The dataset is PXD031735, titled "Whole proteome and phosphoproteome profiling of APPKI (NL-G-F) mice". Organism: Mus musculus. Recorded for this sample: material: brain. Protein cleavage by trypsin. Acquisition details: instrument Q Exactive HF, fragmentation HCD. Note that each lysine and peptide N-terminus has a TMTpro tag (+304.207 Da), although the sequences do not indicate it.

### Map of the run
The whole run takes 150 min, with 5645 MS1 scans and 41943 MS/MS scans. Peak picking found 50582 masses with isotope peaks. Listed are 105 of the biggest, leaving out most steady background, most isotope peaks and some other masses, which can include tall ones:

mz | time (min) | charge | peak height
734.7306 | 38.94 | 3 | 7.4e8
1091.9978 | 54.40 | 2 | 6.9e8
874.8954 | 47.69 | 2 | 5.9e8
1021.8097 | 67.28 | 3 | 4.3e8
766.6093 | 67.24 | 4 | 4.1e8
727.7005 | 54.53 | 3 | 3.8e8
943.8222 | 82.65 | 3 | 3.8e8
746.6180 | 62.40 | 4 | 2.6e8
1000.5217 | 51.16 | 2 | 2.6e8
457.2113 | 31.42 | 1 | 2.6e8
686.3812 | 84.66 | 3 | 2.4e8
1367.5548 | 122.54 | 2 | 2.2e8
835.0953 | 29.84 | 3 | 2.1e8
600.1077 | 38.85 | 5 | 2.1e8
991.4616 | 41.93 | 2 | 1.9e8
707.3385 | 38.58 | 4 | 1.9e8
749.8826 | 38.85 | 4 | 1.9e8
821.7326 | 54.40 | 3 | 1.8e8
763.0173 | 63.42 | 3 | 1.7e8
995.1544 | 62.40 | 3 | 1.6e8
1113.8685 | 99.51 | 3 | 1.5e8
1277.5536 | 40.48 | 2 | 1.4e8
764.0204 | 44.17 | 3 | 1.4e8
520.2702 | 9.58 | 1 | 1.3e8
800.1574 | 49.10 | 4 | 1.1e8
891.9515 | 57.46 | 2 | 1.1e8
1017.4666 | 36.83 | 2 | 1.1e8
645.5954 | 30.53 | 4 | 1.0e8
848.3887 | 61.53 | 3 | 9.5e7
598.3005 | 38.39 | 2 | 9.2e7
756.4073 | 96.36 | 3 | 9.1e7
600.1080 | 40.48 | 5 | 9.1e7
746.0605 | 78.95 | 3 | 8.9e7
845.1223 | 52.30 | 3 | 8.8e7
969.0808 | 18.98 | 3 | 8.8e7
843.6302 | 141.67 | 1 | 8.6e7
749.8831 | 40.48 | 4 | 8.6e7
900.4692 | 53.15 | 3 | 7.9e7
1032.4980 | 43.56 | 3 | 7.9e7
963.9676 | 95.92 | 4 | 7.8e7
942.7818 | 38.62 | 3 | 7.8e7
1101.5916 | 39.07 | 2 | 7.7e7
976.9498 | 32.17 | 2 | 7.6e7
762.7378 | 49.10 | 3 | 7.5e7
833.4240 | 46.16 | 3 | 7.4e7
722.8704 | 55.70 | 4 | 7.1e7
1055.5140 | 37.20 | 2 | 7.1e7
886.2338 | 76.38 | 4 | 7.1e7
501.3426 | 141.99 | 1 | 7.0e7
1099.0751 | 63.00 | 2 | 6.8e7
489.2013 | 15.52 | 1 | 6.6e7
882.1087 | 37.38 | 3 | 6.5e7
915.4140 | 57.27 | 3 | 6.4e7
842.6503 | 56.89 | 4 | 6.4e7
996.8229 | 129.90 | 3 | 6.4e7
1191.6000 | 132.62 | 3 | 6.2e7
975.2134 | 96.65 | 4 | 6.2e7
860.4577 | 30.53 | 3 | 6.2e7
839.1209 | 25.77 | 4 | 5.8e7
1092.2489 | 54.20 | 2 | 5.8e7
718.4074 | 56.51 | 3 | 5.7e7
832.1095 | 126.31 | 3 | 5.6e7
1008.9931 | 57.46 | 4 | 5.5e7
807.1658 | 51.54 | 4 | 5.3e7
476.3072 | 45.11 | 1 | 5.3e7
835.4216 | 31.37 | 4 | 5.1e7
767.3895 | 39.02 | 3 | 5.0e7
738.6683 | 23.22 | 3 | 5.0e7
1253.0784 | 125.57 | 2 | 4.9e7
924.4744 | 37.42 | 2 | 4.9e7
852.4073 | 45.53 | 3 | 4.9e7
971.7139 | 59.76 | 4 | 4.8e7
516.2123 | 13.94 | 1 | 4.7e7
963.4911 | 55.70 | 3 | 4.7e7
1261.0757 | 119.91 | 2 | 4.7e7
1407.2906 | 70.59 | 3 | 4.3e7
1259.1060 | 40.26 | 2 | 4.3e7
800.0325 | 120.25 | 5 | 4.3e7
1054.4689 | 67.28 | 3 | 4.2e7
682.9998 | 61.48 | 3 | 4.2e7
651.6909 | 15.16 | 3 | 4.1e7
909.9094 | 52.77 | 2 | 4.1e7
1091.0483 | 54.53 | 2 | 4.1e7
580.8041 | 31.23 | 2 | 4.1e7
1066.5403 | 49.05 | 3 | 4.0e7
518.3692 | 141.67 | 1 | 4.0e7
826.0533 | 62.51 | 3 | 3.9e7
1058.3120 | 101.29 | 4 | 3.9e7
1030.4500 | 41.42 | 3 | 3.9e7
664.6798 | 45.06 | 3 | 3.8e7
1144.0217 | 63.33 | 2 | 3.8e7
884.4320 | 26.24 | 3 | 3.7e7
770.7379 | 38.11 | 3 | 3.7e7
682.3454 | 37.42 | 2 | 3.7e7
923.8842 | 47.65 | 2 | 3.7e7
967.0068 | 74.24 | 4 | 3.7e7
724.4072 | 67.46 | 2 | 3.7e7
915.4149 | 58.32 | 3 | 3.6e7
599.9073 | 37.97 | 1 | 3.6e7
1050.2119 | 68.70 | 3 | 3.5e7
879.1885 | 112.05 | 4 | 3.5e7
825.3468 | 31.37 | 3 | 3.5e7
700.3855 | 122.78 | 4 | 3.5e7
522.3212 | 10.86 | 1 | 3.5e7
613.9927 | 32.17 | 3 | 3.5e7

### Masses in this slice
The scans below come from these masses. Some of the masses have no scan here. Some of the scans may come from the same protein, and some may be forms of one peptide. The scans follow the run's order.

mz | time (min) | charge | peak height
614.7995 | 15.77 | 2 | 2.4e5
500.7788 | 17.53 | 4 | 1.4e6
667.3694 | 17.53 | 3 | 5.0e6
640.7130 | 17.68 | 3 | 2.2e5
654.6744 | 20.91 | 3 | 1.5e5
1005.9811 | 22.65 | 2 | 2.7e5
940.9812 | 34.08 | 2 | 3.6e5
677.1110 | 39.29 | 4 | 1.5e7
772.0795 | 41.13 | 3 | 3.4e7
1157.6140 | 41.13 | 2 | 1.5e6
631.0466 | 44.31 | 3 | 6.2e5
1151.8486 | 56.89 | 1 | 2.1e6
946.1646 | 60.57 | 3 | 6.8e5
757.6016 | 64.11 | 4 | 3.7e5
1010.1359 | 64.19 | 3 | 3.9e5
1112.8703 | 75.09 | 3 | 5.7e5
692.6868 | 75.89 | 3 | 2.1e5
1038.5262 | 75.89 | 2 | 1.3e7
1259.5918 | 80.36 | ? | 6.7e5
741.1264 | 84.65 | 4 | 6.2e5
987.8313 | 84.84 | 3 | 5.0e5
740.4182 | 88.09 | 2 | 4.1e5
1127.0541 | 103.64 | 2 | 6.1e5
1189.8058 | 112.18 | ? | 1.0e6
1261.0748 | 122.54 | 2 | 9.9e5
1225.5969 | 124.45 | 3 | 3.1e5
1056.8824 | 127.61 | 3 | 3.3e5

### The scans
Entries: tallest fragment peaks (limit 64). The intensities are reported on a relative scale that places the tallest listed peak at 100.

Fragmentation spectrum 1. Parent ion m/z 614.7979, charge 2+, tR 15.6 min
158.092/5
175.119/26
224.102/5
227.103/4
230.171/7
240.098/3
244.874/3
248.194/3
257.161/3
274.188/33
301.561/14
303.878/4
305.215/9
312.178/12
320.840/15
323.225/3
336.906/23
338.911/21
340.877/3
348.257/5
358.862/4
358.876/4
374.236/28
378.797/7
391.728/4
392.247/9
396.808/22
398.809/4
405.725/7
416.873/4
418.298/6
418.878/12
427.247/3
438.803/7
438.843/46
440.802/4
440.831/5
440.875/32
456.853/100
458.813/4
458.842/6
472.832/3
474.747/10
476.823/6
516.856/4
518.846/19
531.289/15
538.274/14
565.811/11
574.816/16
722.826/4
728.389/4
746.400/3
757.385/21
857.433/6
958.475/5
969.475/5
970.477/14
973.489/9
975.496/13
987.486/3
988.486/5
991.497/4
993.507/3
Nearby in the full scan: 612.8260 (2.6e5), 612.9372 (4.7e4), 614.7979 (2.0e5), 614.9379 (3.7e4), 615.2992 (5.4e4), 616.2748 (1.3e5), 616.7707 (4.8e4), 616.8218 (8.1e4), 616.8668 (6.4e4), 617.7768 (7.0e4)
Annotation:
| m/z | ion |
|---|---|
| 175.119 | y1 +R |
| 274.188 | y2 +V |
| 531.289 | y4 +QE |
| 757.385 | y6 +PE |
| 158.092 | y1-NH3 |
| 257.161 | y2-NH3 |
| 728.389 | b4-H3PO4 |
| 857.433 | b5-H3PO4 |
| 565.811 | p-H3PO4(2+) |
| 305.215 | tag ion |
Putative IDs:
1. S(ph)PEQEVR (0.99)
From: Microtubule-associated protein 1A (Map1a, Q9QYR6)

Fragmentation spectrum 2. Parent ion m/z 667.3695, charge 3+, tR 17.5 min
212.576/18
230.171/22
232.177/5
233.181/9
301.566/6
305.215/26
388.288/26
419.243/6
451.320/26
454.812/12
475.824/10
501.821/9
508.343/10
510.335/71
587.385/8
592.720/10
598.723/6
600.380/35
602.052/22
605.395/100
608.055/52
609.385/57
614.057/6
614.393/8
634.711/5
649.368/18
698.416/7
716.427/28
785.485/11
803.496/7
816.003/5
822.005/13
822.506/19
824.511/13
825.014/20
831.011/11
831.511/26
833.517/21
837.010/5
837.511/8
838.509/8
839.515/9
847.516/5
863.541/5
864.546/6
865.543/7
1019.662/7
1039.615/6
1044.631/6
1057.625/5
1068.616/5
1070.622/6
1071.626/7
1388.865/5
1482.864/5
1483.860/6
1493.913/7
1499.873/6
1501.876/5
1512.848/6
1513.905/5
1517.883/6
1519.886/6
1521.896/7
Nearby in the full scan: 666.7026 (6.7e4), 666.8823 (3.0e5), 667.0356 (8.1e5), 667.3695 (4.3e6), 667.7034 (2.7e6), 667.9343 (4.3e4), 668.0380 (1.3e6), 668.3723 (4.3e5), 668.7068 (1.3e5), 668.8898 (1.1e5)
Annotation:
| m/z | ion |
|---|---|
| 451.320 | y1 +K |
| 508.343 | y2 +G |
| 605.395 | y3 +P |
| 475.824 | b3(2+) +GKR |
| 587.385 | y3-H2O |
| 785.485 | y5-H3PO4 |
| 1019.662 | b4-H3PO4 |
| 510.335 | b4-H3PO4(2+) |
| 649.368 | b6-H3PO4(2+) |
| 634.711 | p-H3PO4(3+) |
| 305.215 | tag ion |
Putative IDs:
1. GKRS(ph)PT(ph)PGK (0.99)
From: Microtubule-associated protein 1A (Map1a, Q9QYR6)

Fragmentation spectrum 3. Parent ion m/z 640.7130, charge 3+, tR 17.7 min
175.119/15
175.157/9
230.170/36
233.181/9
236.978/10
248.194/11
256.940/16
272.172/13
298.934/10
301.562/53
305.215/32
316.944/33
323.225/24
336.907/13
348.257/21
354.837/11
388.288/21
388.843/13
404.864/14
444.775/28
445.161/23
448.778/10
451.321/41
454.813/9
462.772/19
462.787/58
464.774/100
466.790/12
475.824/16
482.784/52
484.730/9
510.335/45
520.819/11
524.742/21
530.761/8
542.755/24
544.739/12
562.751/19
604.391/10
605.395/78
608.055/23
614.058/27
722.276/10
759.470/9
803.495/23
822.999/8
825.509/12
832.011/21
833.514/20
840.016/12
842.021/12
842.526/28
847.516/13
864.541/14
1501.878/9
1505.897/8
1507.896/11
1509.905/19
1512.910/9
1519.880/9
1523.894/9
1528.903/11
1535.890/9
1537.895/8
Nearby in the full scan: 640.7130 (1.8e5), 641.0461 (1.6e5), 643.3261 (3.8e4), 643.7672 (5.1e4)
Compared with scan 2, this peptide measures about 79.97 Da lighter. The peaks in common include scan 2's b3(2+), y1 and y3.
Annotation:
| m/z | ion |
|---|---|
| 451.321 | y1 +K |
| 605.395 | y3 +PG |
| 803.495 | y5 +PT |
| 475.824 | b3(2+) +GKR |
| 510.335 | b4-H3PO4(2+) |
| 608.055 | p-H3PO4(3+) |
| 305.215 | tag ion |
Putative IDs:
1. GKRS(ph)PTPGK (0.95)
From: Microtubule-associated protein 1A (Map1a, Q9QYR6)

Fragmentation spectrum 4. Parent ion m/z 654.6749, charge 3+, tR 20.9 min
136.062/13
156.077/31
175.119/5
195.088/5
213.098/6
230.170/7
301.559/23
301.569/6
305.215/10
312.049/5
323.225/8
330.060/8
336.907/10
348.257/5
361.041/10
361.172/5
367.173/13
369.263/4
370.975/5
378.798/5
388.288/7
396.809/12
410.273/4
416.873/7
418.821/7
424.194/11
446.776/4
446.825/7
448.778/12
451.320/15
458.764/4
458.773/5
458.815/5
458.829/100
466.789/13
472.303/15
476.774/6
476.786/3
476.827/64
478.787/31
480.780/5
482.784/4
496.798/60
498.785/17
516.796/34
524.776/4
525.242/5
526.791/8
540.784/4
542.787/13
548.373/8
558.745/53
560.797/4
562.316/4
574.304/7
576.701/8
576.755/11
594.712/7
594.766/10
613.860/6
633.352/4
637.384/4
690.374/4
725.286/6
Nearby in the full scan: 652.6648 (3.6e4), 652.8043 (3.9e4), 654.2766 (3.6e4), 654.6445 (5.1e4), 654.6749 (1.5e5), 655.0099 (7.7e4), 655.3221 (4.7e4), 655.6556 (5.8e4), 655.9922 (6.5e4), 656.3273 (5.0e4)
Annotation:
| m/z | ion |
|---|---|
| 156.077 | y1 +H |
| 213.098 | y2 +G |
| 367.173 | y4 +PG |
| 424.194 | y5 +G |
| 525.242 | y6 +T |
| 369.263 | b1(2+) +K |
| 195.088 | y2-H2O |
| 472.303 | b3-H3PO4(2+) |
| 613.860 | b6-H3PO4(2+) |
| 305.215 | tag ion |
Putative IDs:
1. KHS(ph)PGEITGPGGH (0.90)
From: Microtubule-associated protein 1A (Map1a, Q9QYR6)

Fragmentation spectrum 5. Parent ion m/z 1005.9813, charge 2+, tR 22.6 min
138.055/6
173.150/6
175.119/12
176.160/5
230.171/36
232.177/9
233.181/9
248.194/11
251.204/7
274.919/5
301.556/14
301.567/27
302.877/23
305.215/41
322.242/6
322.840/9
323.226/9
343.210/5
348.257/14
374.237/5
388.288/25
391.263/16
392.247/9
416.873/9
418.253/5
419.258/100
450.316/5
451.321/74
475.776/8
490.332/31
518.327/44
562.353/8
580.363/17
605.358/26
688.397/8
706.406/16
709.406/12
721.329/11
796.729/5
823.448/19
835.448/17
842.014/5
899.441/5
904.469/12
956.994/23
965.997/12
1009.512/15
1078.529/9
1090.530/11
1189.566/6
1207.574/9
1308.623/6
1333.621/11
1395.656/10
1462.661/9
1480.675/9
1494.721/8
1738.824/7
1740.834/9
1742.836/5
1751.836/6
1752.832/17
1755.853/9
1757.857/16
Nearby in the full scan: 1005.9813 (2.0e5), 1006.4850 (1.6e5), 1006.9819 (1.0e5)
Annotation:
| m/z | ion |
|---|---|
| 451.321 | y1 +K |
| 580.363 | y2 +E |
| 709.406 | y3 +E |
| 823.448 | y4 +N |
| 1009.512 | y6 +GE |
| 419.258 | b1 +N |
| 518.327 | b2 +V |
| 605.358 | b3 +S |
| 706.406 | b4 +T |
| 835.448 | b5 +E |
| 562.353 | y2-H2O |
| 1078.529 | y7-H3PO4 |
| 1207.574 | y8-H3PO4 |
| 1308.623 | y9-H3PO4 |
| 1395.656 | y10-H3PO4 |
| 1494.721 | y11-H3PO4 |
| 688.397 | b4-H2O |
| 904.469 | b6-H3PO4 |
| 1090.530 | b8-H3PO4 |
| 1333.621 | b10-H3PO4 |
| 1462.661 | b11-H3PO4 |
| 391.263 | a1 |
| 490.332 | a2 |
| 956.994 | p-H3PO4(2+) |
| 305.215 | tag ion |
Putative IDs:
1. NVSTES(ph)GENEEK (0.99)
From: C-Jun-amino-terminal kinase-interacting protein 4 (Spag9, Q58A65)

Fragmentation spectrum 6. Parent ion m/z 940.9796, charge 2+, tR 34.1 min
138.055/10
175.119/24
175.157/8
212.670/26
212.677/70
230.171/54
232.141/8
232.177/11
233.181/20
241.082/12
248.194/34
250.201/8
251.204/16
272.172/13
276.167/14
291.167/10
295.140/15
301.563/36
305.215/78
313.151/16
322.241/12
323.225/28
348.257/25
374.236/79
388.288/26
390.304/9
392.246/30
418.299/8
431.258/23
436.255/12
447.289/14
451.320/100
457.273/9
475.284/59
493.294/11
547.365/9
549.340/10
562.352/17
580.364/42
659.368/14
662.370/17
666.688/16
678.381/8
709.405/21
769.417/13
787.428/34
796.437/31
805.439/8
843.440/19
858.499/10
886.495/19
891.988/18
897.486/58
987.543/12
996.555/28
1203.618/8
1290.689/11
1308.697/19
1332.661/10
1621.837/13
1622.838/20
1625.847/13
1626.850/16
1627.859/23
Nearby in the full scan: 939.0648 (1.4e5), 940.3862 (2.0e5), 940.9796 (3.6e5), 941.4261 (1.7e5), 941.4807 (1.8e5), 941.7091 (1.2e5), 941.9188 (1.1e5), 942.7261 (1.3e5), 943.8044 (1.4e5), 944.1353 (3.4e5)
Annotation:
| m/z | ion |
|---|---|
| 451.320 | y1 +K |
| 580.364 | y2 +E |
| 709.405 | y3 +E |
| 796.437 | y4 +S |
| 897.486 | y5 +T |
| 996.555 | y6 +V |
| 1308.697 | y9 +PSQ |
| 392.246 | b1 +S |
| 562.352 | y2-H2O |
| 1290.689 | y9-H2O |
| 475.284 | b2-H3PO4 |
| 659.368 | b4-H3PO4 |
| 787.428 | b5-H3PO4 |
| 886.495 | b6-H3PO4 |
| 987.543 | b7-H3PO4 |
| 1203.618 | b9-H3PO4 |
| 1332.661 | b10-H3PO4 |
| 891.988 | p-H3PO4(2+) |
| 295.140 | int(PSQ-H2O) |
| 313.151 | int(PSQ) |
| 305.215 | tag ion |
Putative IDs:
1. ST(ph)PSQVTSEEK (0.55)
2. STPS(ph)QVTSEEK (0.40)
From: Microtubule-associated protein 1A (Map1a, Q9QYR6)

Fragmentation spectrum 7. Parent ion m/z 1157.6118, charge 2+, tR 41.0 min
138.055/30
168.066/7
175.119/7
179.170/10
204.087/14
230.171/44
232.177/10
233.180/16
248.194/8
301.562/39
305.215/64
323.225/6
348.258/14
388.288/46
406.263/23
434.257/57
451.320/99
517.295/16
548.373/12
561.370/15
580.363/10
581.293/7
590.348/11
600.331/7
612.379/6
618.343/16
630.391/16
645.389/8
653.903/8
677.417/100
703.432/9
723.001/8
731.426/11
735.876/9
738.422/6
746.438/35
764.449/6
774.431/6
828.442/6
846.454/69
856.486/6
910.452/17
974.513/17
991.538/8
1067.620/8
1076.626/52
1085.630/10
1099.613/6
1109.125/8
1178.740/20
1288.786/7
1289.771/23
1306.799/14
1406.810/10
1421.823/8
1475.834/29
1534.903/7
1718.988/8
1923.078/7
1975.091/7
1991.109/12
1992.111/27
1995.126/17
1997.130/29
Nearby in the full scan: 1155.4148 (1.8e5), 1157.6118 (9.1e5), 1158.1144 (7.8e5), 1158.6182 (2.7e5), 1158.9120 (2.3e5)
Annotation:
| m/z | ion |
|---|---|
| 451.320 | y1 +K |
| 580.363 | y2 +E |
| 677.417 | y3 +P |
| 434.257 | b1 +E |
| 581.293 | b2 +M(ox) |
| 910.452 | b5 +TLD |
| 746.438 | y4-H3PO4 |
| 1178.740 | y5-H3PO4 |
| 1306.799 | y6-H3PO4 |
| 653.903 | y6-H3PO4(2+) |
| 1421.823 | y7-H3PO4 |
| 1534.903 | y8-H3PO4 |
| 517.295 | b2-CH4SO |
| 618.343 | b3-CH4SO |
| 731.426 | b4-CH4SO |
| 846.454 | b5-CH4SO |
| 974.513 | b6-CH4SO |
| 1406.810 | b7-CH4SO |
| 406.263 | a1 |
| 305.215 | tag ion |
Putative IDs:
1. EM(ox)TLDQKS(ph)PEK (0.99)
From: Microtubule-associated protein 1A (Map1a, Q9QYR6)

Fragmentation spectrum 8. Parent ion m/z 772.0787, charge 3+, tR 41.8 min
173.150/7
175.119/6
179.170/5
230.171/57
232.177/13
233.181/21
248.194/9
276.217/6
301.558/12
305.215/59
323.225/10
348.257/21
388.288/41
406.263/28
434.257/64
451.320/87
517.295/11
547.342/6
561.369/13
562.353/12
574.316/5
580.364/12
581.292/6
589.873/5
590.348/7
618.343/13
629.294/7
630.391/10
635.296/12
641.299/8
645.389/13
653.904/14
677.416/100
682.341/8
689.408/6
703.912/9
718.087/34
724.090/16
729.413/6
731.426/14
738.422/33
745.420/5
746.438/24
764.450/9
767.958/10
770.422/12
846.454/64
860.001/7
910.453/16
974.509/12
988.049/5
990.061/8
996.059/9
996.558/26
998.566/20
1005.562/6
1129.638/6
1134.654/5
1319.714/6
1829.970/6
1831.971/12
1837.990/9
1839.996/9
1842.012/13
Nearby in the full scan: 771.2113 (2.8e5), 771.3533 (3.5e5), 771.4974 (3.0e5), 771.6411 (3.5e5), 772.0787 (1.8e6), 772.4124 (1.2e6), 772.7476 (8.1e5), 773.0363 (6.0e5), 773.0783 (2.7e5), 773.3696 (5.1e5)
Same neutral mass as scan 7, at another charge. Shared peaks include scan 7's b1, b2, b5, y1, y2 and y3.
Annotation:
| m/z | ion |
|---|---|
| 451.320 | y1 +K |
| 580.364 | y2 +E |
| 677.416 | y3 +P |
| 434.257 | b1 +E |
| 581.292 | b2 +M(ox) |
| 682.341 | b3 +T |
| 910.453 | b5 +LD |
| 562.353 | y2-H2O |
| 746.438 | y4-H3PO4 |
| 589.873 | y5-H3PO4(2+) |
| 653.904 | y6-H3PO4(2+) |
| 767.958 | y8-H3PO4(2+) |
| 517.295 | b2-CH4SO |
| 618.343 | b3-CH4SO |
| 731.426 | b4-CH4SO |
| 846.454 | b5-CH4SO |
| 974.509 | b6-CH4SO |
| 770.422 | b8-H3PO4(2+) |
| 406.263 | a1 |
| 305.215 | tag ion |
Putative IDs:
1. EM(ox)TLDQKS(ph)PEK (0.99)
From: Microtubule-associated protein 1A (Map1a, Q9QYR6)

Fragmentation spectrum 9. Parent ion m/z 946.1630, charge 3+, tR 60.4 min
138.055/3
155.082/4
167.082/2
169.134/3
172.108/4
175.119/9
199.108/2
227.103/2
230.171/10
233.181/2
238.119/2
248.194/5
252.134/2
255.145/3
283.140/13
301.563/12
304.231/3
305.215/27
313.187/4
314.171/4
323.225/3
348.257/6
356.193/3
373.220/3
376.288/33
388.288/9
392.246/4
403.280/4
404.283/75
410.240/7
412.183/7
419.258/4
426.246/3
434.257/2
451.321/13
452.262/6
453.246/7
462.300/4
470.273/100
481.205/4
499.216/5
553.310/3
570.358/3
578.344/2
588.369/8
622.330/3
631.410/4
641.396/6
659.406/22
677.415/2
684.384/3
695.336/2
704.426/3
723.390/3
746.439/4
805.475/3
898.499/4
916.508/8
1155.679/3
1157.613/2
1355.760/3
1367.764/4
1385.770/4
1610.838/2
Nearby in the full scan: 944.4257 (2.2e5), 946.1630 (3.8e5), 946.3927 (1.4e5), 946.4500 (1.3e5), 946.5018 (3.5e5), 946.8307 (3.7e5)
Annotation:
| m/z | ion |
|---|---|
| 175.119 | y1 +R |
| 373.220 | y3 +PT |
| 470.273 | y4 +P |
| 404.283 | b1 +V |
| 588.369 | b3 +PS |
| 659.406 | b4 +A |
| 1157.613 | b9 |
| 356.193 | y3-NH3 |
| 452.262 | y4-H2O |
| 453.246 | y4-NH3 |
| 553.310 | y5-H3PO4 |
| 1385.770 | y10-H3PO4 |
| 570.358 | b3-H2O |
| 641.396 | b4-H2O |
| 376.288 | a1 |
| 631.410 | a4 |
| 155.082 | int(PG) |
| 199.108 | int(PT) |
| 283.140 | int(PGQ) |
| 412.183 | int(PGQE) |
| 499.216 | int(PGQES) |
| 746.439 | int(PDTK) |
| 305.215 | tag ion |
Putative IDs:
1. VPSAPGQESPVPDTKST(ph)PPTR (0.75)
2. VPSAPGQESPVPDT(ph)KSTPPTR (0.05)
3. VPSAPGQESPVPDTKS(ph)TPPTR (0.05)
From: Microtubule-associated protein 1A (Map1a, Q9QYR6)

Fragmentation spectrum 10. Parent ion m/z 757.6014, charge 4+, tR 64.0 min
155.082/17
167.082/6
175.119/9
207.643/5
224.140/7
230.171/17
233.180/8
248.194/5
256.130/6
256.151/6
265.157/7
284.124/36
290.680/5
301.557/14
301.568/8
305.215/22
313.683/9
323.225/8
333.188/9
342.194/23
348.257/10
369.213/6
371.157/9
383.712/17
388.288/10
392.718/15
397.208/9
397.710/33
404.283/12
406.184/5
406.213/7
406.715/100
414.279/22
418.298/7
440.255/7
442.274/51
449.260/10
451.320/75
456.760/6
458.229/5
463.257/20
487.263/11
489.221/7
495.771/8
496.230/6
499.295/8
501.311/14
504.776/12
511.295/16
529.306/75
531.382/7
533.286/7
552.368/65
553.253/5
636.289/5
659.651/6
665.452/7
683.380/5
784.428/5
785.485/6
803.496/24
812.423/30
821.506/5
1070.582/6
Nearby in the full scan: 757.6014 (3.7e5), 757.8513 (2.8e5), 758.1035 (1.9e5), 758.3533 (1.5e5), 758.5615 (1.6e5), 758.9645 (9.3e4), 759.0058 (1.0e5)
Annotation:
| m/z | ion |
|---|---|
| 451.320 | y1 +K |
| 552.368 | y2 +T |
| 665.452 | y3 +L |
| 442.274 | b1 +H |
| 529.306 | b2 +S |
| 265.157 | b2(2+) |
| 313.683 | b3(2+) +P |
| 683.380 | b4 +G |
| 342.194 | b4(2+) |
| 812.423 | b5 +E |
| 406.715 | b5(2+) |
| 463.257 | b6(2+) +I |
| 636.289 | b15(3+) |
| 821.506 | y5-H3PO4 |
| 511.295 | b2-H2O |
| 256.151 | b2-H2O(2+) |
| 333.188 | b4-H2O(2+) |
| 397.710 | b5-H2O(2+) |
| 504.776 | b7-H3PO4(2+) |
| 533.286 | b8-H3PO4(2+) |
| 414.279 | a1 |
| 501.311 | a2 |
| 784.428 | a5 |
| 155.082 | int(PG) |
| 284.124 | int(PGE) |
| 371.157 | int(SPGE) |
| 397.208 | int(PGEI) |
| 496.230 | int(PGGHF) |
| 305.215 | tag ion |
Putative IDs:
1. HSPGEIT(ph)GPGGHFM(ox)TSDS(ph)SLTK (0.40)
2. HSPGEIT(ph)GPGGHFM(ox)TSDSS(ph)LTK (0.30)
3. HSPGEIT(ph)GPGGHFM(ox)T(ph)SDSSLTK (0.15)
4. HSPGEIT(ph)GPGGHFM(ox)TS(ph)DSSLTK (0.15)
From: Microtubule-associated protein 1A (Map1a, Q9QYR6)

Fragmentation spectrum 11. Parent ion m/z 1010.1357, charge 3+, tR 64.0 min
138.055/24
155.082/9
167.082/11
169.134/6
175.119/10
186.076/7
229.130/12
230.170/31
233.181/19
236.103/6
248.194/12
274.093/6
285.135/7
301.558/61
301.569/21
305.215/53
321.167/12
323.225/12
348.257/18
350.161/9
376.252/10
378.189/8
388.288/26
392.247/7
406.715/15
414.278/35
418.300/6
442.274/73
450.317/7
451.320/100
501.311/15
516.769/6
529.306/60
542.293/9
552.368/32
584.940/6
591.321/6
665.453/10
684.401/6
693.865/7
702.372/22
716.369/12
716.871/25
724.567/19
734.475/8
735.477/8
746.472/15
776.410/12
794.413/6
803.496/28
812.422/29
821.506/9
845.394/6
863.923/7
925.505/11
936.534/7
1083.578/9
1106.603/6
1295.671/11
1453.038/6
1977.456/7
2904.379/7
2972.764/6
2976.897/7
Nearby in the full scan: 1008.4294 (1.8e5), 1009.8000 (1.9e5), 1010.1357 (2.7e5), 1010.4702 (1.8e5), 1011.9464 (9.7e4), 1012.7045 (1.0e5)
Annotation:
| m/z | ion |
|---|---|
| 451.320 | y1 +K |
| 552.368 | y2 +T |
| 665.453 | y3 +L |
| 442.274 | b1 +H |
| 529.306 | b2 +S |
| 812.422 | b5 +PGE |
| 406.715 | b5(2+) |
| 925.505 | b6 +I |
| 1083.578 | b8 +TG |
| 542.293 | b8(2+) |
| 716.369 | b12(2+) |
| 734.475 | y4-H3PO4 |
| 821.506 | y5-H3PO4 |
| 936.534 | y6-H3PO4 |
| 794.413 | b5-H2O |
| 414.278 | a1 |
| 501.311 | a2 |
| 155.082 | int(PG) |
| 285.135 | int(HF) |
| 305.215 | tag ion |
| 716.871 | b12(2+) 13C |
| 735.477 | y4-H3PO4 13C |
Putative IDs:
1. HSPGEITGPGGHFM(ox)TS(ph)DSS(ph)LTK as its M+1 isotope (0.50)
2. HSPGEITGPGGHFM(ox)T(ph)SDSS(ph)LTK as its M+1 isotope (0.30)
3. HSPGEITGPGGHFM(ox)TS(ph)DS(ph)SLTK as its M+1 isotope (0.10)
4. HSPGEITGPGGHFM(ox)T(ph)SDS(ph)SLTK as its M+1 isotope (0.05)
From: Microtubule-associated protein 1A (Map1a, Q9QYR6)

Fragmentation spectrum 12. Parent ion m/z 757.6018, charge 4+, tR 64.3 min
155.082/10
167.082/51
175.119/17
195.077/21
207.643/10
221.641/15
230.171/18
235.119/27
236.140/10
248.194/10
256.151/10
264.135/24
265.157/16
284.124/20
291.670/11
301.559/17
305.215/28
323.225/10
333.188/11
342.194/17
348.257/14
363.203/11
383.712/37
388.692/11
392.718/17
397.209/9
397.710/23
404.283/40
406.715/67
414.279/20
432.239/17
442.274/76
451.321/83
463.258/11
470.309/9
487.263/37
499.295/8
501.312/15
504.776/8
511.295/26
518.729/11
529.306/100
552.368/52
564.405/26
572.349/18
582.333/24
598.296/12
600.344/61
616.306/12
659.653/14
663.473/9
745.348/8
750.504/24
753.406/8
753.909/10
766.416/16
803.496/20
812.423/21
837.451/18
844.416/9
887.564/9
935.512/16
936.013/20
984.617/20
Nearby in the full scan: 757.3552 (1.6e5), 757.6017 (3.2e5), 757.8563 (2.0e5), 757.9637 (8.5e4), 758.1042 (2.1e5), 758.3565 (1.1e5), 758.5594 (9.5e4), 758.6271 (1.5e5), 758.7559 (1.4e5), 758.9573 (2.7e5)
Annotation:
| m/z | ion |
|---|---|
| 451.321 | y1 +K |
| 552.368 | y2 +T |
| 442.274 | b1 +H |
| 221.641 | b1(2+) |
| 529.306 | b2 +S |
| 265.157 | b2(2+) |
| 342.194 | b4(2+) +PG |
| 812.423 | b5 +E |
| 406.715 | b5(2+) |
| 463.258 | b6(2+) +I |
| 511.295 | b2-H2O |
| 256.151 | b2-H2O(2+) |
| 333.188 | b4-H2O(2+) |
| 397.710 | b5-H2O(2+) |
| 504.776 | b7-H3PO4(2+) |
| 414.279 | a1 |
| 501.312 | a2 |
| 155.082 | int(PG) |
| 284.124 | int(PGE) |
| 397.209 | int(PGEI) |
| 305.215 | tag ion |
Putative IDs:
1. HSPGEIT(ph)GPGGHFM(ox)TS(ph)DSSLTK (0.25)
2. HSPGEIT(ph)GPGGHFM(ox)T(ph)SDSSLTK (0.25)
3. HSPGEIT(ph)GPGGHFM(ox)TSDS(ph)SLTK (0.20)
4. HSPGEIT(ph)GPGGHFM(ox)TSDSS(ph)LTK (0.10)
5. something unlisted (0.20)
From: Microtubule-associated protein 1A (Map1a, Q9QYR6), if the peptide is right

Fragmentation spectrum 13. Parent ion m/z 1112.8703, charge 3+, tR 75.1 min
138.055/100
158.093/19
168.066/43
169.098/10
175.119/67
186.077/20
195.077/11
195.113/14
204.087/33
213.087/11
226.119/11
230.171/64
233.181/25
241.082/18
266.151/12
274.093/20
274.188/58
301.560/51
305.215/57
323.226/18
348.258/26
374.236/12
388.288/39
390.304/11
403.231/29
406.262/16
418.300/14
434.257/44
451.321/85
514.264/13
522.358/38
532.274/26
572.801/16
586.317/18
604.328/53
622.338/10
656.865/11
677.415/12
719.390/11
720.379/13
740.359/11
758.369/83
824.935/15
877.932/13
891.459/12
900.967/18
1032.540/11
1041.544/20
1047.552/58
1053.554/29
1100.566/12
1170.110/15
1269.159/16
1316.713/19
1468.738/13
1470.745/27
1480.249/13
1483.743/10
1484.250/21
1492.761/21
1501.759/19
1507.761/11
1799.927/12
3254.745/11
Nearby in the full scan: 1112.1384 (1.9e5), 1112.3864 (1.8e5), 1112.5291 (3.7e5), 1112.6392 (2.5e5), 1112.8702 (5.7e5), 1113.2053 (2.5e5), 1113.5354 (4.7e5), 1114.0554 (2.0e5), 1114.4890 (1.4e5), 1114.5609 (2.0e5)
Annotation:
| m/z | ion |
|---|---|
| 175.119 | y1 +R |
| 274.188 | y2 +V |
| 403.231 | y3 +E |
| 532.274 | y4 +Q(deam) |
| 758.369 | y6 +PE |
| 434.257 | b1 +E |
| 622.338 | b3 +TS |
| 719.390 | b4 +P |
| 158.093 | y1-NH3 |
| 514.264 | y4-H2O |
| 740.359 | y6-H2O |
| 1316.713 | y9-H3PO4 |
| 1799.927 | y13-H3PO4 |
| 604.328 | b3-H2O |
| 572.801 | b8-H3PO4(2+) |
| 406.262 | a1 |
| 305.215 | tag ion |
Putative IDs:
1. ETSPT(ph)RGEPVPAWEGKS(ph)PEQ(deam)EVR as its M+1 isotope (0.90)
From: Microtubule-associated protein 1A (Map1a, Q9QYR6)

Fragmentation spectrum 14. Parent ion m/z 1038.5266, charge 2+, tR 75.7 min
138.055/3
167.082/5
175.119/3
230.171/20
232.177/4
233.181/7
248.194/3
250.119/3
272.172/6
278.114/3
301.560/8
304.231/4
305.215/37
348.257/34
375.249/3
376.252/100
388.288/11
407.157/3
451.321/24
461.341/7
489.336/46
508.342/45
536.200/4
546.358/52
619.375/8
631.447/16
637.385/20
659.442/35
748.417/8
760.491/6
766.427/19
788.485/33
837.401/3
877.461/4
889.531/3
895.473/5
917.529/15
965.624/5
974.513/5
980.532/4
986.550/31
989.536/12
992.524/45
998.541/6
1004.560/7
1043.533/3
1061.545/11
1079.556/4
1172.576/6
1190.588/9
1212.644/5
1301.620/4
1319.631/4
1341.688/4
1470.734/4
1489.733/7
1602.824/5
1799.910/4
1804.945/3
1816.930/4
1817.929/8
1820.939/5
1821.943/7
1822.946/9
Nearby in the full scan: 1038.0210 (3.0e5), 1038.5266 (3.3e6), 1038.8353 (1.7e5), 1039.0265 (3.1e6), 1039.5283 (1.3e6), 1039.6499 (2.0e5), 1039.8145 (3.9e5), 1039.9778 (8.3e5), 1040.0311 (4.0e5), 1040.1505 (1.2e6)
Annotation:
| m/z | ion |
|---|---|
| 451.321 | y1 +K |
| 508.342 | y2 +G |
| 637.385 | y3 +E |
| 766.427 | y4 +E |
| 895.473 | y5 +E |
| 992.524 | y6 +P |
| 376.252 | b1 +A |
| 489.336 | b2 +L |
| 546.358 | b3 +G |
| 659.442 | b4 +L |
| 788.485 | b5 +E |
| 917.529 | b6 +E |
| 619.375 | y3-H2O |
| 748.417 | y4-H2O |
| 877.461 | y5-H2O |
| 974.513 | y6-H2O |
| 1061.545 | y7-H3PO4 |
| 1190.588 | y8-H3PO4 |
| 1319.631 | y9-H3PO4 |
| 1489.733 | y11-H3PO4 |
| 1602.824 | y12-H3PO4 |
| 986.550 | b7-H3PO4 |
| 1212.644 | b9-H3PO4 |
| 1341.688 | b10-H3PO4 |
| 1470.734 | b11-H3PO4 |
| 348.257 | a1 |
| 461.341 | a2 |
| 631.447 | a4 |
| 760.491 | a5 |
| 889.531 | a6 |
| 989.536 | p-H3PO4(2+) |
| 305.215 | tag ion |
Putative IDs:
1. ALGLEES(ph)PEEEGK (0.99)
From: Microtubule-associated protein 1A (Map1a, Q9QYR6)

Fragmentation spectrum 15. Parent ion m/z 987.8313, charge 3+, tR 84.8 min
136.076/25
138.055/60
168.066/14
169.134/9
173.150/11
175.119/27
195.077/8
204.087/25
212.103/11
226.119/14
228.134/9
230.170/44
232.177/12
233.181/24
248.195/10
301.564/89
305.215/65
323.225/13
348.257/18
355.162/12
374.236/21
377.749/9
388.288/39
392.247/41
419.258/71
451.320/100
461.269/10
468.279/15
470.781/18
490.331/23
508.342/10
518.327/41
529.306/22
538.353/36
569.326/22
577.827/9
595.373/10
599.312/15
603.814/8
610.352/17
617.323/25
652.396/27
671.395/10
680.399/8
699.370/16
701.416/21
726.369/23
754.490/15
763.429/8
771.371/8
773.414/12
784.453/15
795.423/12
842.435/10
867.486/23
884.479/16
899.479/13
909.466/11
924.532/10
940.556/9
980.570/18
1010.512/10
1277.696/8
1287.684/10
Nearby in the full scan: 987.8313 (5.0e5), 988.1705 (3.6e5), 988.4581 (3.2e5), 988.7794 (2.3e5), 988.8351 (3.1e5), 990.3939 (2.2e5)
Annotation:
| m/z | ion |
|---|---|
| 451.320 | y1 +K |
| 538.353 | y2 +S |
| 595.373 | y3 +G |
| 652.396 | y4 +G |
| 867.486 | y6 +SQ |
| 980.570 | y7 +I |
| 392.247 | b1 +S |
| 529.306 | b2 +H |
| 763.429 | y5-NH3 |
| 1277.696 | y10-H3PO4 |
| 699.370 | b4-H3PO4 |
| 680.399 | b7-H3PO4(2+) |
| 305.215 | tag ion |
Putative IDs:
1. SHTS(ph)LKDELS(ph)DISQGGSK (0.60)
2. SHT(ph)SLKDELS(ph)DISQGGSK (0.40)
From: a variant or close relative of C-Jun-amino-terminal kinase-interacting protein 4 (Spag9, Q58A65)

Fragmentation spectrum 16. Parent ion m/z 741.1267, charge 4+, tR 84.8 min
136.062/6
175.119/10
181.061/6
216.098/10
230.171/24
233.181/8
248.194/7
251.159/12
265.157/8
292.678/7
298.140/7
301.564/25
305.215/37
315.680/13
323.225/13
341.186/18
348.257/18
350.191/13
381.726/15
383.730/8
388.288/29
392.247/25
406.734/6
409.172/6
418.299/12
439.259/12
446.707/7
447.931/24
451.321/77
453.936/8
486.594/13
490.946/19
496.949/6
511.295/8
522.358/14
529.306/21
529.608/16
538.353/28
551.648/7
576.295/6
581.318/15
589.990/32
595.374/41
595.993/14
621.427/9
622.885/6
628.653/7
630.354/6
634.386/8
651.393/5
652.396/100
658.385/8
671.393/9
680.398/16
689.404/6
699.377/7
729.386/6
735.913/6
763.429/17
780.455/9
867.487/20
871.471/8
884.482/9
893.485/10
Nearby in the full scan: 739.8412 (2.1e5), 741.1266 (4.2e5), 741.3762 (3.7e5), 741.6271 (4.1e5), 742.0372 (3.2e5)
Annotation:
| m/z | ion |
|---|---|
| 451.321 | y1 +K |
| 538.353 | y2 +S |
| 595.374 | y3 +G |
| 652.396 | y4 +G |
| 780.455 | y5 +Q |
| 867.487 | y6 +S |
| 392.247 | b1 +S |
| 529.306 | b2 +H |
| 265.157 | b2(2+) |
| 630.354 | b3 +T |
| 315.680 | b3(2+) |
| 729.386 | b7(2+) |
| 486.594 | b7(3+) |
| 529.608 | b8(3+) +E |
| 634.386 | y4-H2O |
| 763.429 | y5-NH3 |
| 381.726 | y5-H2O(2+) |
| 511.295 | b2-H2O |
| 699.377 | b4-H3PO4 |
| 350.191 | b4-H3PO4(2+) |
| 406.734 | b5-H3PO4(2+) |
| 622.885 | b6-H3PO4(2+) |
| 680.398 | b7-H3PO4(2+) |
| 216.098 | int(SQ) |
| 305.215 | tag ion |
Putative IDs:
1. SHTS(ph)LKDELS(ph)DISQGGSK (0.95)
From: a variant or close relative of C-Jun-amino-terminal kinase-interacting protein 4 (Spag9, Q58A65)

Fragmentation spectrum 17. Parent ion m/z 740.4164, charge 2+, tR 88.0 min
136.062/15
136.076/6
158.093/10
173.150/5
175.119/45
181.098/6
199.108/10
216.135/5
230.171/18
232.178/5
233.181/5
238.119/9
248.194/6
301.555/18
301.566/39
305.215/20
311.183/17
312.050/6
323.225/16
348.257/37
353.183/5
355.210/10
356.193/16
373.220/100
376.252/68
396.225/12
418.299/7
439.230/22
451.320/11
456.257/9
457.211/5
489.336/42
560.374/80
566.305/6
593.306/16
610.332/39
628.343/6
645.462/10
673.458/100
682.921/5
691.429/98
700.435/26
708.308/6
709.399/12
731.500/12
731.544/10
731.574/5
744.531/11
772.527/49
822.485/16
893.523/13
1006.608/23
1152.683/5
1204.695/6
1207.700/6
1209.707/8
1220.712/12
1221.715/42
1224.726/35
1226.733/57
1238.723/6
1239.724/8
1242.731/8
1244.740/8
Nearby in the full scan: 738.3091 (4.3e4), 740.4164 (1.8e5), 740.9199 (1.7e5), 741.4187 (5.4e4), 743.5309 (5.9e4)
Annotation:
| m/z | ion |
|---|---|
| 175.119 | y1 +R |
| 373.220 | y3 +PT |
| 708.308 | y6 +PGT(ph) |
| 376.252 | b1 +A |
| 489.336 | b2 +L |
| 560.374 | b3 +A |
| 673.458 | b4 +L |
| 772.527 | b5 +V |
| 158.093 | y1-NH3 |
| 355.210 | y3-H2O |
| 356.193 | y3-NH3 |
| 456.257 | y4-H3PO4 |
| 610.332 | y6-H3PO4 |
| 709.399 | y7-H3PO4 |
| 822.485 | y8-H3PO4 |
| 893.523 | y9-H3PO4 |
| 1006.608 | y10-H3PO4 |
| 348.257 | a1 |
| 645.462 | a4 |
| 744.531 | a5 |
| 691.429 | p-H3PO4(2+) |
| 181.098 | int(PT-H2O) |
| 199.108 | int(PT) |
| 305.215 | tag ion |
Putative IDs:
1. ALALVPGT(ph)PTR (0.98)
From: Microtubule-associated protein 1A (Map1a, Q9QYR6)

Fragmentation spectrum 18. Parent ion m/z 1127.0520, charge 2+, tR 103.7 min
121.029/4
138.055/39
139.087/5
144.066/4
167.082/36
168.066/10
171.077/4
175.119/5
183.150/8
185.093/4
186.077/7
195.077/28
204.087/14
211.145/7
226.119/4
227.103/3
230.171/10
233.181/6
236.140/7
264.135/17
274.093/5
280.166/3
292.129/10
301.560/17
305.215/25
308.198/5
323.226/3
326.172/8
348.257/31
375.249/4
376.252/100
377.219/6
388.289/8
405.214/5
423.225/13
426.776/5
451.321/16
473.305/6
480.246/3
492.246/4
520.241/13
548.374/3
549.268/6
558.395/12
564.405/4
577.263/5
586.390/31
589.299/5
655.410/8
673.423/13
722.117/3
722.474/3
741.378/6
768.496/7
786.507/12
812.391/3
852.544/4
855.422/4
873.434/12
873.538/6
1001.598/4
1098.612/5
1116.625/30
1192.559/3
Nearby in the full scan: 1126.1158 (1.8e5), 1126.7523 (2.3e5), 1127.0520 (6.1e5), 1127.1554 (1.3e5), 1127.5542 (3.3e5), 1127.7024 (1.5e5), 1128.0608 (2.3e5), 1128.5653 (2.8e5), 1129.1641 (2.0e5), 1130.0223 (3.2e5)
Annotation:
| m/z | ion |
|---|---|
| 873.434 | y9 |
| 376.252 | b1 +A |
| 473.305 | b2 +P |
| 586.390 | b3 +I |
| 673.423 | b4 +S |
| 786.507 | b5 +L |
| 873.538 | b6 +S |
| 1001.598 | b7 +Q |
| 1116.625 | b8 +D |
| 855.422 | y9-H2O |
| 655.410 | b4-H2O |
| 768.496 | b5-H2O |
| 1098.612 | b8-H2O |
| 348.257 | a1 |
| 558.395 | a3 |
| 308.198 | int(PPL) |
| 305.215 | tag ion |
Putative IDs:
1. APISLSQDPS(ph)PPLNGSTTS (0.95)
From: Microtubule-associated protein 1A (Map1a, Q9QYR6)

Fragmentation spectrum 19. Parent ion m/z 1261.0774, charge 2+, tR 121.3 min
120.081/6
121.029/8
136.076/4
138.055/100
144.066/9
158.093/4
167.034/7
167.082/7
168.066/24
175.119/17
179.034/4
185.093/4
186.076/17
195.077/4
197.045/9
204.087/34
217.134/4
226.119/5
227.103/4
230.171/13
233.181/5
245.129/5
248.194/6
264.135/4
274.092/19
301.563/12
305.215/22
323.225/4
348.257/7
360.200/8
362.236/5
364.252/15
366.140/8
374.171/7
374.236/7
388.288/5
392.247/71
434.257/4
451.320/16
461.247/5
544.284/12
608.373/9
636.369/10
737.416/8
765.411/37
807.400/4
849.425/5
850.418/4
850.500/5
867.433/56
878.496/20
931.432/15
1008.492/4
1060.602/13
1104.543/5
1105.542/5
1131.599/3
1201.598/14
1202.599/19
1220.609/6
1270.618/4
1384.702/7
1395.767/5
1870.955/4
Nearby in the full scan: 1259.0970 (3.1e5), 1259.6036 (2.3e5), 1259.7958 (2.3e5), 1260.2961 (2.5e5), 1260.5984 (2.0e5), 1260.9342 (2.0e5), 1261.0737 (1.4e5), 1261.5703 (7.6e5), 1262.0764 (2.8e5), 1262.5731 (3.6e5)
Annotation:
| m/z | ion |
|---|---|
| 175.119 | y1 +R |
| 360.200 | y3 +GQ |
| 461.247 | y4 +T |
| 931.432 | y8 |
| 392.247 | b1 +S |
| 636.369 | b3 +PF |
| 765.411 | b4 +E |
| 878.496 | b5 +I |
| 158.093 | y1-NH3 |
| 544.284 | y5-CH4SO |
| 867.433 | y8-CH4SO |
| 1060.602 | b7-H3PO4 |
| 364.252 | a1 |
| 608.373 | a3 |
| 737.416 | a4 |
| 850.500 | a5 |
| 374.171 | int(PFE) |
| 120.081 | immonium F |
| 305.215 | tag ion |
Putative IDs:
1. SPFEIIS(ph)PPAS(ph)PPEM(ox)TGQR (0.99)
From: Microtubule-associated protein 1A (Map1a, Q9QYR6)

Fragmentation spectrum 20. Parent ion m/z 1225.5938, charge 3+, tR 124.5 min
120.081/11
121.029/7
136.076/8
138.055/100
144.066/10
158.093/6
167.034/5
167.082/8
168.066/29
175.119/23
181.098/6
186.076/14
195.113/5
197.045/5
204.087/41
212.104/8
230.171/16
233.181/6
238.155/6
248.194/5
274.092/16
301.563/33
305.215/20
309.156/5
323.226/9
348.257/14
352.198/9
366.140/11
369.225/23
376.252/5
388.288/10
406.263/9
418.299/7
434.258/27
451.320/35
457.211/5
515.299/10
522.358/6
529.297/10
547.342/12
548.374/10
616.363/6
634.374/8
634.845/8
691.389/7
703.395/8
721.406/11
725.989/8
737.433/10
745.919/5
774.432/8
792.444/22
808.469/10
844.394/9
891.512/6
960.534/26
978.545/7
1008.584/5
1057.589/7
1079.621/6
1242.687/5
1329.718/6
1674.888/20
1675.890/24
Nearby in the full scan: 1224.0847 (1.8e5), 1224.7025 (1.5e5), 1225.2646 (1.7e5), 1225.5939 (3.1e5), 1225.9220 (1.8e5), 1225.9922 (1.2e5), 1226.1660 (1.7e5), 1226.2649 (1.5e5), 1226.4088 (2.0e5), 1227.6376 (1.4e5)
Annotation:
| m/z | ion |
|---|---|
| 175.119 | y1 +R |
| 369.225 | y3 +PP |
| 737.433 | y7 |
| 808.469 | y8 +A |
| 1008.584 | y10 +SL |
| 1079.621 | y11 +A |
| 1242.687 | y12 +Y |
| 1329.718 | y13 +S |
| 1674.888 | y16 +PTF |
| 434.258 | b1 +E |
| 547.342 | b2 +L |
| 634.374 | b3 +S |
| 721.406 | b4 +S |
| 792.444 | b5 +A |
| 891.512 | b6 +V |
| 158.093 | y1-NH3 |
| 352.198 | y3-NH3 |
| 616.363 | b3-H2O |
| 703.395 | b4-H2O |
| 774.432 | b5-H2O |
| 960.534 | b7-H3PO4 |
| 1057.589 | b8-H3PO4 |
| 406.263 | a1 |
| 309.156 | int(PPN) |
| 120.081 | immonium F |
| 136.076 | immonium Y |
| 305.215 | tag ion |
| 1675.890 | y16 13C |
Putative IDs:
1. ELSSAVS(ph)PPNLHSDT(ph)PTFSYASLAGPTIPPR as its M+1 isotope (0.70)
2. ELSSAVS(ph)PPNLHS(ph)DTPTFSYASLAGPTIPPR as its M+1 isotope (0.25)
From: Microtubule-associated protein 1A (Map1a, Q9QYR6)

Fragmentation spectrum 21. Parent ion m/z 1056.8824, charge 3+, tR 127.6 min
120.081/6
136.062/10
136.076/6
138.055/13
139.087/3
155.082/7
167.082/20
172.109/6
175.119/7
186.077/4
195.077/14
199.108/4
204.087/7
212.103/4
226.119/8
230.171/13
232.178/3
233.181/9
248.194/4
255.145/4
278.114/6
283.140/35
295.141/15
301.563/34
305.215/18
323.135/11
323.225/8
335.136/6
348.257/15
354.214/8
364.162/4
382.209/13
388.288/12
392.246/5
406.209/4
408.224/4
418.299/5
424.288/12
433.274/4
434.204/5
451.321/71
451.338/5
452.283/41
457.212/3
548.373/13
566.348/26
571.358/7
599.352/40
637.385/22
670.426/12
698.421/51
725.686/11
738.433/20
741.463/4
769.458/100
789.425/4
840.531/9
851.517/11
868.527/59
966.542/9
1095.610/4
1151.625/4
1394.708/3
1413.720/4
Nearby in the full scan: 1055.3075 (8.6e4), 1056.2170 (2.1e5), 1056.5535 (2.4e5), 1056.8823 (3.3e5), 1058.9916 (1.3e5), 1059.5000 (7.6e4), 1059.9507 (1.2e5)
Annotation:
| m/z | ion |
|---|---|
| 451.321 | y1 +K |
| 566.348 | y2 +D |
| 637.385 | y3 +A |
| 738.433 | y4 +T |
| 851.517 | y5 +L |
| 966.542 | y6 +D |
| 1151.625 | y9 +GGA |
| 452.283 | b1 +F |
| 599.352 | b2 +F |
| 698.421 | b3 +V |
| 769.458 | b4 +A |
| 868.527 | b5 +V |
| 1394.708 | y12-H2O |
| 424.288 | a1 |
| 571.358 | a2 |
| 670.426 | a3 |
| 741.463 | a4 |
| 840.531 | a5 |
| 155.082 | int(PG) |
| 226.119 | int(PQ) |
| 283.140 | int(PGQ) |
| 382.209 | int(VPGQ) |
| 120.081 | immonium F |
| 305.215 | tag ion |
Putative IDs:
1. FFVAVPGQVIS(ph)PQSSSGGADLTADK as its M+2 isotope (0.45)
2. FFVAVPGQVISPQSSS(ph)GGADLTADK as its M+2 isotope (0.15)
3. FFVAVPGQVISPQSS(ph)SGGADLTADK as its M+2 isotope (0.15)
4. FFVAVPGQVISPQS(ph)SSGGADLTADK as its M+2 isotope (0.10)
From: C-Jun-amino-terminal kinase-interacting protein 4 (Spag9, Q58A65)

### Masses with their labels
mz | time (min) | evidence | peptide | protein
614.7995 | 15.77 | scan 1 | S(ph)PEQEVR | Map1a
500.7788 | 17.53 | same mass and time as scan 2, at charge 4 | GKRS(ph)PT(ph)PGK | Map1a
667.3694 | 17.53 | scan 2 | GKRS(ph)PT(ph)PGK | Map1a
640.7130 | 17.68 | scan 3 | GKRS(ph)PTPGK | Map1a
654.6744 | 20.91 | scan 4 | KHS(ph)PGEITGPGGH | Map1a
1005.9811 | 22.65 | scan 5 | NVSTES(ph)GENEEK | Spag9
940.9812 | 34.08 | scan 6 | ST(ph)PSQVTSEEK (site uncertain) | Map1a
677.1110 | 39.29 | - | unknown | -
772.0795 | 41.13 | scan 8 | EM(ox)TLDQKS(ph)PEK | Map1a
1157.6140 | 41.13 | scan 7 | EM(ox)TLDQKS(ph)PEK | Map1a
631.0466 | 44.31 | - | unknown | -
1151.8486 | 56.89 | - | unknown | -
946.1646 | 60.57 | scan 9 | VPSAPGQESPVPDTKST(ph)PPTR (site uncertain) | Map1a
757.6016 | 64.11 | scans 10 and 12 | HSPGEIT(ph)GPGGHFM(ox)TSDS(ph)SLTK (site uncertain) | Map1a
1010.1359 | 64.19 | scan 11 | HSPGEITGPGGHFM(ox)TS(ph)DSS(ph)LTK as its M+1 isotope (site uncertain) | Map1a
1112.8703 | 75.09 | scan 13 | ETSPT(ph)RGEPVPAWEGKS(ph)PEQ(deam)EVR as its M+1 isotope | Map1a
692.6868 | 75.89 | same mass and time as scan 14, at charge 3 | ALGLEES(ph)PEEEGK | Map1a
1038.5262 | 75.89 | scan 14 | ALGLEES(ph)PEEEGK | Map1a
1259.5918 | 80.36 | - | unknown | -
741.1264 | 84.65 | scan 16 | SHTS(ph)LKDELS(ph)DISQGGSK | a variant or close relative of Spag9
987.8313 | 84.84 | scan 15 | SHTS(ph)LKDELS(ph)DISQGGSK (site uncertain) | a variant or close relative of Spag9
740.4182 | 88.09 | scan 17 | ALALVPGT(ph)PTR | Map1a
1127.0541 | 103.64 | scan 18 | APISLSQDPS(ph)PPLNGSTTS | Map1a
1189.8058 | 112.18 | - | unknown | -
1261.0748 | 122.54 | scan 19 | SPFEIIS(ph)PPAS(ph)PPEM(ox)TGQR | Map1a
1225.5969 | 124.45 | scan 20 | ELSSAVS(ph)PPNLHSDT(ph)PTFSYASLAGPTIPPR as its M+1 isotope (site uncertain) | Map1a
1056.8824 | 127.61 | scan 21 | FFVAVPGQVIS(ph)PQSSSGGADLTADK as its M+2 isotope (site uncertain) | Spag9

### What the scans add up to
- Scans 1, 2, 3, 4, 6, 7, 8, 9, 10, 11, 13, 14, 17, 18, 19 and 20: 13 peptides of Microtubule-associated protein 1A (Map1a, Q9QYR6). These scans cover residues 1287-1309, 1573-1583, 1600-1612, 1632-1654, 1762-1801, 1987-2017, 2039-2057, 2175-2185, 2600-2608 and 2623-2633 of its 2776 residues. Scan 12 may belong here too.
- Scans 5, 15, 16 and 21: 3 peptides of C-Jun-amino-terminal kinase-interacting protein 4 (Spag9, Q58A65) or of its close relatives.